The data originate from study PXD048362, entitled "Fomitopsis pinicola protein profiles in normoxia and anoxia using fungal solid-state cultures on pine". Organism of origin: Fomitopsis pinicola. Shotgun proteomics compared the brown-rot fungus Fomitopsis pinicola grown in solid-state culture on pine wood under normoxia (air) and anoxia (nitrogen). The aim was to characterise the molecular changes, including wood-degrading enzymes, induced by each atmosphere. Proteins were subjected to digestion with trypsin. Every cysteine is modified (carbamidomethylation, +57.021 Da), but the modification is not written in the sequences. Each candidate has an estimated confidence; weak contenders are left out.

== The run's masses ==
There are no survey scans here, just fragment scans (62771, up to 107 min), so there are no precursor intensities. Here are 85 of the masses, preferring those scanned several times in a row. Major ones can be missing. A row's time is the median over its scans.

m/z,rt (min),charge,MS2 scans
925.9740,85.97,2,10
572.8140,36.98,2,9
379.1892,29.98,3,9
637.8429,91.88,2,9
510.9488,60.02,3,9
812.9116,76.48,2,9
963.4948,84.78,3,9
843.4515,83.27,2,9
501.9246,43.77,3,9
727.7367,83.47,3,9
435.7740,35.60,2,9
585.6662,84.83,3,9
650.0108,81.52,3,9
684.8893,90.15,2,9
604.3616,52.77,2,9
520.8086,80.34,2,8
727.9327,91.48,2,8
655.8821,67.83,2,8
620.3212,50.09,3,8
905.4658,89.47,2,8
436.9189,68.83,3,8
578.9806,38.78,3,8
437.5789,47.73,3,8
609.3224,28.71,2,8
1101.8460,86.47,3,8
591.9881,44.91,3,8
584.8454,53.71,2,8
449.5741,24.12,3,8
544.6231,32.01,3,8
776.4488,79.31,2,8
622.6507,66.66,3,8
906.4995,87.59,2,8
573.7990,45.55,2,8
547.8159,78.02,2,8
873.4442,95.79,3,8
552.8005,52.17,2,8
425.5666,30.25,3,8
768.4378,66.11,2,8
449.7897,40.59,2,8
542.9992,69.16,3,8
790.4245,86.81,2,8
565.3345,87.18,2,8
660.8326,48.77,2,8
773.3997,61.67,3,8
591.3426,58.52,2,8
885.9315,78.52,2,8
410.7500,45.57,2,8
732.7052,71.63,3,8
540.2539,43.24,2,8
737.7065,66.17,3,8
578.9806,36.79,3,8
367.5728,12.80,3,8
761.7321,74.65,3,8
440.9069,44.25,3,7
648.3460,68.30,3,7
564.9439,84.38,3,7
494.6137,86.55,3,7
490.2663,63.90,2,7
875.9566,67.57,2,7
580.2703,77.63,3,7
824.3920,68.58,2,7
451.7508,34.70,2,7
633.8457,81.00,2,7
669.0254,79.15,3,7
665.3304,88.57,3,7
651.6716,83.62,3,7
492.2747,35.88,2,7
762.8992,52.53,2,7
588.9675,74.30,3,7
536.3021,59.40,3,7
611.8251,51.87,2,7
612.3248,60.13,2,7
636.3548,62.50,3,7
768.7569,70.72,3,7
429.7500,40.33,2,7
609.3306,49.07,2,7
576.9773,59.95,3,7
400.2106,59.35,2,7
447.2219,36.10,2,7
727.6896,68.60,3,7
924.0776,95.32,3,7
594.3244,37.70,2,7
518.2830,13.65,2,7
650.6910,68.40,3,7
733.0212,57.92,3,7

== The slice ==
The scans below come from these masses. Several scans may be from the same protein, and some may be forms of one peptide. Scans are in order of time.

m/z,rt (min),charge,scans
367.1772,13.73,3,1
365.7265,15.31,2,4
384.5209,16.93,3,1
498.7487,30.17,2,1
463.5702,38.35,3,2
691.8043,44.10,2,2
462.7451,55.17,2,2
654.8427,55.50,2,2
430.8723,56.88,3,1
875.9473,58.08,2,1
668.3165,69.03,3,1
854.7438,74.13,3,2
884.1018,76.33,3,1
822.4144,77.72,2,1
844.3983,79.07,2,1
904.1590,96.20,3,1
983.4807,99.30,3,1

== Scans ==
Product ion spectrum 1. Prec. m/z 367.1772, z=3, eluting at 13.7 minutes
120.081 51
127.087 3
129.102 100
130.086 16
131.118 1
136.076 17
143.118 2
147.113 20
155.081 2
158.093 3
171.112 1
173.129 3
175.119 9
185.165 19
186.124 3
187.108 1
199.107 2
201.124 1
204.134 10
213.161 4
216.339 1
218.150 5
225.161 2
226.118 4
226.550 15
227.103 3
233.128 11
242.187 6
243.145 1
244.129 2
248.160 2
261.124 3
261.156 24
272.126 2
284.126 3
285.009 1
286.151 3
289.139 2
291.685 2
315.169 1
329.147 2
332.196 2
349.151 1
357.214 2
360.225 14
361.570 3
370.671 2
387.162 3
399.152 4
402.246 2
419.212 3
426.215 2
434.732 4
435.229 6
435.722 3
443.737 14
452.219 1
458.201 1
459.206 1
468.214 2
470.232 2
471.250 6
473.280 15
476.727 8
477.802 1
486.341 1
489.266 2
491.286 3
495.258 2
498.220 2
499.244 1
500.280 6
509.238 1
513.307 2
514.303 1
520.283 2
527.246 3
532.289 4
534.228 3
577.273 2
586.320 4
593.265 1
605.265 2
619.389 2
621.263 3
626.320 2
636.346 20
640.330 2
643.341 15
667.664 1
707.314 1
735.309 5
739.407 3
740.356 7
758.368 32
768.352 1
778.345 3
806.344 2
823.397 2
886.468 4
Proposed peptides:
1. FDRDAYNAK, very strong
Ion assignments: 147.113 = y1 +K; 218.150 = y2 +A; 332.196 = y3 +N; 495.258 = y4 +Y; 476.727 = y8++; 419.212 = b3 +FDR; 534.228 = b4 +D; 605.265 = b5 +A; 129.102 = y1-H2O; 130.086 = y1-NH3; 201.124 = y2-NH3; 315.169 = y3-NH3; 468.214 = y8-NH3++; 577.273 = a5; 349.151 = int AYN; 387.162 = int DRD; 458.201 = int DRDA; 120.081 = imm. F; 136.076 = imm. Y
Another precursor seems to contribute: VLKDGPEVGGK [z=3] - 204.134 = y2; 213.161 = b2; 261.156 = y3; 360.225 = y4; 489.266 = y5; 586.320 = y6; 643.341 = y7; 758.368 = y8; 886.468 = y9

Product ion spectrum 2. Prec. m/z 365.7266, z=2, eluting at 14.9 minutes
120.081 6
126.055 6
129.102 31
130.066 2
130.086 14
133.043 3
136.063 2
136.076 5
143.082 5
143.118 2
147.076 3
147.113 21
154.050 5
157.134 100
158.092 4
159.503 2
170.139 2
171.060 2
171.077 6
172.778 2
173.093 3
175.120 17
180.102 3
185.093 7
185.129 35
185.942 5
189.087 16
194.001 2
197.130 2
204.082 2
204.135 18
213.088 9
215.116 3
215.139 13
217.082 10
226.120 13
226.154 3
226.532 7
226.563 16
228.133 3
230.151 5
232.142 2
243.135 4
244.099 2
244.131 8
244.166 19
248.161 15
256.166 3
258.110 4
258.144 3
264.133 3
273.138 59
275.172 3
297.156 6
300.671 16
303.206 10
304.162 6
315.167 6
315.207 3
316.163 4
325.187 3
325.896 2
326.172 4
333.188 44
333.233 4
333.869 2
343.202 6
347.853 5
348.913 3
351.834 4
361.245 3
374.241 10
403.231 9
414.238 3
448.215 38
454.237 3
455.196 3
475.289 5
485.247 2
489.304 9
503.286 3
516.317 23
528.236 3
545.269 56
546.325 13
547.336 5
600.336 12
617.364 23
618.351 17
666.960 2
Proposed peptides:
1. LAATAVGK, very strong
Ion assignments: 147.113 = y1 +K; 204.135 = y2 +G; 303.206 = y3 +V; 374.241 = y4 +A; 475.289 = y5 +T; 546.325 = y6 +A; 617.364 = y7 +A; 185.129 = b2 +LA; 256.166 = b3 +A; 129.102 = y1-H2O; 130.086 = y1-NH3; 600.336 = y7-NH3; 300.671 = y7-NH3++; 157.134 = a2; 226.120 = int AAT-H2O; 228.133 = int AVG; 244.131 = int AAT; 315.167 = int AATA

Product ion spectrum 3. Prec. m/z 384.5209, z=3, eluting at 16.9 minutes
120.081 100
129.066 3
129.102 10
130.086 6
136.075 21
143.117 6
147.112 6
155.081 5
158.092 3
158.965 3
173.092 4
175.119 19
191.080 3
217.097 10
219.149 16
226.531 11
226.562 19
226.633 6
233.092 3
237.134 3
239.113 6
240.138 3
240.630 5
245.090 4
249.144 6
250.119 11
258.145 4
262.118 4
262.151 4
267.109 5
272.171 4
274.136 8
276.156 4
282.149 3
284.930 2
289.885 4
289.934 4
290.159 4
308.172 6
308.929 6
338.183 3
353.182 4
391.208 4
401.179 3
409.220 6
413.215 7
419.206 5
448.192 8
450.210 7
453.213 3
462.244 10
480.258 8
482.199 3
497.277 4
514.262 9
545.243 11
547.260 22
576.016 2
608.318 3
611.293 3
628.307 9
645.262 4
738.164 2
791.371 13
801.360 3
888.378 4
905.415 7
Proposed peptides:
1. VFNYNTHEK, very strong
Ion assignments: 147.112 = y1 +K; 276.156 = y2 +E; 413.215 = y3 +H; 514.262 = y4 +T; 628.307 = y5 +N; 791.371 = y6 +Y; 905.415 = y7 +N; 453.213 = y7++; 129.102 = y1-H2O; 130.086 = y1-NH3; 258.145 = y2-H2O; 888.378 = y7-NH3; 219.149 = a2; 239.113 = int TH; 262.118 = int FN; 267.109 = int HE; 482.199 = int NTHE; 120.081 = imm. F; 136.075 = imm. Y

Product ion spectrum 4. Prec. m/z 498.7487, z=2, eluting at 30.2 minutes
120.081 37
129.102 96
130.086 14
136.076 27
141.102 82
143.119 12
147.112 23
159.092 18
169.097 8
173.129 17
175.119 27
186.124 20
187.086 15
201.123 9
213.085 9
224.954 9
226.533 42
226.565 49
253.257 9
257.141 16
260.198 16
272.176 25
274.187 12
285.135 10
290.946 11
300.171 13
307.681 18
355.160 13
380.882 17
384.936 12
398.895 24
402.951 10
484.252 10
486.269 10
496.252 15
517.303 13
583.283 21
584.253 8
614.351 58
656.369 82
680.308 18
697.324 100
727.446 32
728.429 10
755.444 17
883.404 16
Proposed peptides:
1. LWNSGTYR, very strong
Ion assignments: 175.119 = y1 +R; 496.252 = y4 +GTY; 583.283 = y5 +S; 697.324 = y6 +N; 883.404 = y7 +W; 300.171 = b2 +LW; 272.176 = a2; 136.076 = imm. Y; 159.092 = imm. W
Another precursor seems to contribute: VRTELGVQPAGEIK [z=3] - 147.112 = y1; 260.198 = y2; 486.269 = b4; 614.351 = y6; 656.369 = b6; 755.444 = b7

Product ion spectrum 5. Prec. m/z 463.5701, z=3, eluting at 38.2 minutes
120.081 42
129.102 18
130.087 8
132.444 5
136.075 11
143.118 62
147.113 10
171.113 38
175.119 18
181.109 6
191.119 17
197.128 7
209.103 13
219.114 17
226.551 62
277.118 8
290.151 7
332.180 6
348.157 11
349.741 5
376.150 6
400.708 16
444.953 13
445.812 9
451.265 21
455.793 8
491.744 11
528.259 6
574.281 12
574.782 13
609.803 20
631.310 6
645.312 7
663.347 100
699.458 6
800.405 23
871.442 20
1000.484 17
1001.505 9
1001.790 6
Proposed peptides:
1. VAAFEAHPDYIR, very strong
Ion assignments: 175.119 = y1 +R; 451.265 = y3 +YI; 663.347 = y5 +PD; 332.180 = y5++; 800.405 = y6 +H; 400.708 = y6++; 871.442 = y7 +A; 1000.484 = y8 +E; 574.281 = y9++ +F; 609.803 = y10++ +A; 645.312 = y11++ +A; 171.113 = b2 +VA; 491.744 = y8-H2O++; 143.118 = a2; 181.109 = int AH-CO; 191.119 = int AF-CO; 209.103 = int AH; 219.114 = int AF; 277.118 = int FE; 290.151 = int AAF; 348.157 = int AFE; 376.150 = int PDY; 120.081 = imm. F; 136.075 = imm. Y; 574.782 = y9++ isotope

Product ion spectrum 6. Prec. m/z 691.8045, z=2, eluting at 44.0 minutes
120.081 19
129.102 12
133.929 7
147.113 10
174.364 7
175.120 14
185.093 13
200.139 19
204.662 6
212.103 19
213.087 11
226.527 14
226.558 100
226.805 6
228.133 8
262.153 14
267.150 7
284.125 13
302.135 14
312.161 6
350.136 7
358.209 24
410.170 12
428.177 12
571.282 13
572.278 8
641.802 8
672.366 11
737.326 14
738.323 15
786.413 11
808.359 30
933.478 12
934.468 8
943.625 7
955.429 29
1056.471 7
Proposed peptides:
1. DPNTFASSCLDR, very strong
Ion assignments: 175.120 = y1 +R; 737.326 = y6; 808.359 = y7 +A; 955.429 = y8 +F; 1056.471 = y9 +T; 213.087 = b2 +DP; 428.177 = b4 +NT; 410.170 = b4-H2O; 185.093 = a2; 120.081 = imm. F

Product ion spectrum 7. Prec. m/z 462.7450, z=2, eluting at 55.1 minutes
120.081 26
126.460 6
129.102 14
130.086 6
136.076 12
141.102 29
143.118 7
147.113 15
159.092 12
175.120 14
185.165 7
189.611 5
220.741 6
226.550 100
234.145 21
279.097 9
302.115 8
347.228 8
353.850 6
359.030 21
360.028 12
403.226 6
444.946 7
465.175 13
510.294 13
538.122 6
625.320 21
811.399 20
Proposed peptides:
1. IWDYLSK, very strong
Ion assignments: 147.113 = y1 +K; 234.145 = y2 +S; 347.228 = y3 +L; 510.294 = y4 +Y; 625.320 = y5 +D; 811.399 = y6 +W; 129.102 = y1-H2O; 130.086 = y1-NH3; 465.175 = int WDY; 136.076 = imm. Y; 159.092 = imm. W

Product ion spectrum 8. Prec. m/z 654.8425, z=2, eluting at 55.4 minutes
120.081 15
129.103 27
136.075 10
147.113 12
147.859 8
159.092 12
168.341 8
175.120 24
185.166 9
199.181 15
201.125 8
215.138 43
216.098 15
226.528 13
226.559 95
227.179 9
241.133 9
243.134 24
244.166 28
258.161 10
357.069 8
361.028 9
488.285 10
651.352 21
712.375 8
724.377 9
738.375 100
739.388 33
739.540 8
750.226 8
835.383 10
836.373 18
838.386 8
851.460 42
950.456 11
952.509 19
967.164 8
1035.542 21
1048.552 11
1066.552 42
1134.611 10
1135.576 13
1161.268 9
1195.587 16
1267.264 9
Proposed peptides:
1. LENTLSYALER, very strong
Ion assignments: 175.120 = y1 +R; 488.285 = y4 +ALE; 651.352 = y5 +Y; 738.375 = y6 +S; 851.460 = y7 +L; 952.509 = y8 +T; 1066.552 = y9 +N; 1195.587 = y10 +E; 243.134 = b2 +LE; 1048.552 = y9-H2O; 215.138 = a2; 201.125 = int LS; 216.098 = int NT; 136.075 = imm. Y

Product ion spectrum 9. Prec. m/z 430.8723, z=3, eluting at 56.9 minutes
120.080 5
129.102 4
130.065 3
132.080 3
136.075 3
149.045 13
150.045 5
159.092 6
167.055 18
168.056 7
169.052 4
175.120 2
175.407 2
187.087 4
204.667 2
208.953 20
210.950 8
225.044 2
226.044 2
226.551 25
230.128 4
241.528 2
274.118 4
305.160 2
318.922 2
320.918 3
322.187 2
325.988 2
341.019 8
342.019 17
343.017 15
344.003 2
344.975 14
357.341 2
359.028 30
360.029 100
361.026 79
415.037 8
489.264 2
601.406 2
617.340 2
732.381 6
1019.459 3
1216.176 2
Proposed peptides:
1. AWDWDKQWR, moderate
Ion assignments: 175.120 = y1 +R; 489.264 = y3 +QW; 617.340 = y4 +K; 732.381 = y5 +D; 230.128 = a2; 159.092 = imm. W

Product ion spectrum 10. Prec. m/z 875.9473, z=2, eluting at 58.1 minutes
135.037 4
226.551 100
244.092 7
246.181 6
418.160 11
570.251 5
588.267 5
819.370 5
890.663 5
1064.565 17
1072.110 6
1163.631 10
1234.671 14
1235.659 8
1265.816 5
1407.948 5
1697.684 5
Proposed peptides:
1. SSNEVAVGYDEGVVVVK, strong
Ion assignments: 246.181 = y2 +VK; 1064.565 = y10; 1163.631 = y11 +V; 1234.671 = y12 +A; 418.160 = b4; 588.267 = b6 +VA; 570.251 = b6-H2O

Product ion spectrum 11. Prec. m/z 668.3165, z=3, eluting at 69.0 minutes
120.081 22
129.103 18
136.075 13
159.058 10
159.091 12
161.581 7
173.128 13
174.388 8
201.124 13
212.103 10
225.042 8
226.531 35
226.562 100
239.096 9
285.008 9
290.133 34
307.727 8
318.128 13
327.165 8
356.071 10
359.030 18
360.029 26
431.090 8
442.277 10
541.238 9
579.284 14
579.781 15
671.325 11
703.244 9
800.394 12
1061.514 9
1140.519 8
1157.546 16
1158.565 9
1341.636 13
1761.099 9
Proposed peptides:
1. MWSLGSPSPNFSLEAHDK, weak
Ion assignments: 1157.546 = y10; 579.284 = y10++; 1341.636 = y12 +PS; 671.325 = y12++; 318.128 = b2 +MW; 129.103 = y1-H2O; 1140.519 = y10-NH3; 290.133 = a2; 120.081 = imm. F; 159.091 = imm. W; 579.781 = y10++ isotope

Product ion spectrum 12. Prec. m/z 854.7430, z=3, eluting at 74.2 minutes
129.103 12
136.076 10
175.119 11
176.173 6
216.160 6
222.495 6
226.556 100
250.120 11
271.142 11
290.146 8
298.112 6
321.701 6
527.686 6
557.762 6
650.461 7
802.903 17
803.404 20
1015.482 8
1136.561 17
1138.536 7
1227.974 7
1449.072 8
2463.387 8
Proposed peptides:
1. GVNYVDFYPGADKPYLVTASDDR, strong
Ion assignments: 175.119 = y1 +R; 290.146 = y2 +D; 1136.561 = y10; 802.903 = y15++; 1015.482 = y18++ +DFY; 271.142 = b3 +GVN; 129.103 = a2; 136.076 = imm. Y; 803.404 = y15++ isotope

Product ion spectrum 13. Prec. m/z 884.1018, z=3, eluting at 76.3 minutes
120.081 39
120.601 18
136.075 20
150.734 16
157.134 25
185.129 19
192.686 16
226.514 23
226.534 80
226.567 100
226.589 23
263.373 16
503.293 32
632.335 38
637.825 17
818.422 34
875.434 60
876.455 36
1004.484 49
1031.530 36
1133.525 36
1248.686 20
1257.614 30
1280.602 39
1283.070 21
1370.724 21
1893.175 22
Proposed peptides:
1. LAAAVAHPGENPELFEEGWEGALSR, strong
Ion assignments: 503.293 = y5; 632.335 = y6 +E; 818.422 = y7 +W; 875.434 = y8 +G; 1004.484 = y9 +E; 1133.525 = y10 +E; 1280.602 = y11 +F; 185.129 = b2 +LA; 1031.530 = b11; 1257.614 = b13 +PE; 1370.724 = b14 +L; 157.134 = a2; 120.081 = imm. F

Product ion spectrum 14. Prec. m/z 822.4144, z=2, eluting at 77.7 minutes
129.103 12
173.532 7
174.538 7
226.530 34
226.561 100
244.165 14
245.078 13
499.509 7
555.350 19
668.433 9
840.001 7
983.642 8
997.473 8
Proposed peptides:
1. EDMESAAEILPTIPK, strong
Ion assignments: 244.165 = y2 +PK; 555.350 = y5 +PTI; 668.433 = y6 +L; 245.078 = b2 +ED; 129.103 = y1-H2O

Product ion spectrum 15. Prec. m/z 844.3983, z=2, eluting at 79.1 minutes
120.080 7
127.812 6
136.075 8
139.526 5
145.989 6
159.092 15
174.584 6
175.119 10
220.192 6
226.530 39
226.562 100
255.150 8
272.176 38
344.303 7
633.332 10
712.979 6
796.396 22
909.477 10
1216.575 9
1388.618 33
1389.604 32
Proposed peptides:
1. WIGDCFIYTTAANR, strong
Ion assignments: 175.119 = y1 +R; 633.332 = y6; 796.396 = y7 +Y; 909.477 = y8 +I; 1216.575 = y10 +CF; 1388.618 = y12 +GD; 272.176 = a2; 120.080 = imm. F; 136.075 = imm. Y; 159.092 = imm. W

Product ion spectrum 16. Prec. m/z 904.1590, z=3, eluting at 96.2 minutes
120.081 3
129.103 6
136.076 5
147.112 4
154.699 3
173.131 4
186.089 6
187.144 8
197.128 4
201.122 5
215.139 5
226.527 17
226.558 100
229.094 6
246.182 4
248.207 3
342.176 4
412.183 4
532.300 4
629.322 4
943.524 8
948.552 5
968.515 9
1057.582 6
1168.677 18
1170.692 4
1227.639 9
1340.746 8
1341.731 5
Proposed peptides:
1. GQNNLAFASLLQLGDPKPCVDLLVK, weak
2. GQNNLAFASLLQIGDPKPCVDLLVK, weak
The I/L forms fit the peaks equally well.
Ion assignments under the best match: 147.112 = y1 +K; 246.182 = y2 +V; 943.524 = y8; 1168.677 = y10 +PK; 1340.746 = y12 +GD; 186.089 = b2 +GQ; 129.103 = y1-H2O; 120.081 = imm. F

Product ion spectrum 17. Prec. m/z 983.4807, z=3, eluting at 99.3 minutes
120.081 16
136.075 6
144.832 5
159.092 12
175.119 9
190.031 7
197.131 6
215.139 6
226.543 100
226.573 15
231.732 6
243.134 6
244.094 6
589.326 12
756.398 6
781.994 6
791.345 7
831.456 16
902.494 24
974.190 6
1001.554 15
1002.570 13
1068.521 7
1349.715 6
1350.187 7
Proposed peptides:
1. LEEGVDIGDEGVEESFEIVAEISEVVR, strong
Ion assignments: 175.119 = y1 +R; 589.326 = y5; 831.456 = y7 +EI; 902.494 = y8 +A; 1001.554 = y9 +V; 1068.521 = y19++; 243.134 = b2 +LE; 215.139 = a2; 120.081 = imm. F

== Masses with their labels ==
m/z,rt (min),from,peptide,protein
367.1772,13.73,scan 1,FDRDAYNAK,Coatomer subunit beta' (S8FRH1)
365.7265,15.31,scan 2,LAATAVGK,Coatomer subunit beta' (S8FRH1)
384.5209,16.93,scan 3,VFNYNTHEK,Coatomer subunit beta' (S8FRH1)
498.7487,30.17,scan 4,LWNSGTYR,Coatomer subunit beta' (S8FRH1)
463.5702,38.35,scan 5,VAAFEAHPDYIR,Coatomer subunit beta' (S8FRH1)
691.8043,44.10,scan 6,DPNTFASSCLDR,Coatomer subunit beta' (S8FRH1)
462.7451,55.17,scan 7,IWDYLSK,Coatomer subunit beta' (S8FRH1)
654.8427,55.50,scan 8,LENTLSYALER,Coatomer subunit beta' (S8FRH1)
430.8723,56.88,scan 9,AWDWDKQWR (uncertain),"Coatomer subunit beta' (S8FRH1), if the peptide is right"
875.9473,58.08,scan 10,SSNEVAVGYDEGVVVVK,Coatomer subunit beta' (S8FRH1)
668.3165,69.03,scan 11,MWSLGSPSPNFSLEAHDK (uncertain),"Coatomer subunit beta' (S8FRH1), if the peptide is right"
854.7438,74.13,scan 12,GVNYVDFYPGADKPYLVTASDDR,Coatomer subunit beta' (S8FRH1)
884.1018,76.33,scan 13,LAAAVAHPGENPELFEEGWEGALSR,Coatomer subunit beta' (S8FRH1)
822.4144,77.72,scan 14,EDMESAAEILPTIPK,Coatomer subunit beta' (S8FRH1)
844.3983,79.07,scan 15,WIGDCFIYTTAANR,Coatomer subunit beta' (S8FRH1)
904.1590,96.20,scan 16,GQNNLAFASLLQLGDPKPCVDLLVK (I or L uncertain),Coatomer subunit beta' (S8FRH1)
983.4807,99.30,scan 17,LEEGVDIGDEGVEESFEIVAEISEVVR,Coatomer subunit beta' (S8FRH1)

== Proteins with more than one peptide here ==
- Scans 1, 2, 3, 4, 5, 6, 7, 8, 10, 12, 13, 14, 15, 16 and 17: 15 peptides of Coatomer subunit beta' (FOMPIDRAFT_159804, S8FRH1, Fomitopsis schrenkii). These scans cover residues 81-101, 152-163, 185-207, 211-217, 253-271, 280-296, 492-527, 531-544, 603-617, 720-752 and 790-814 of its 842 residues. Scans 9 and 11 may belong here too.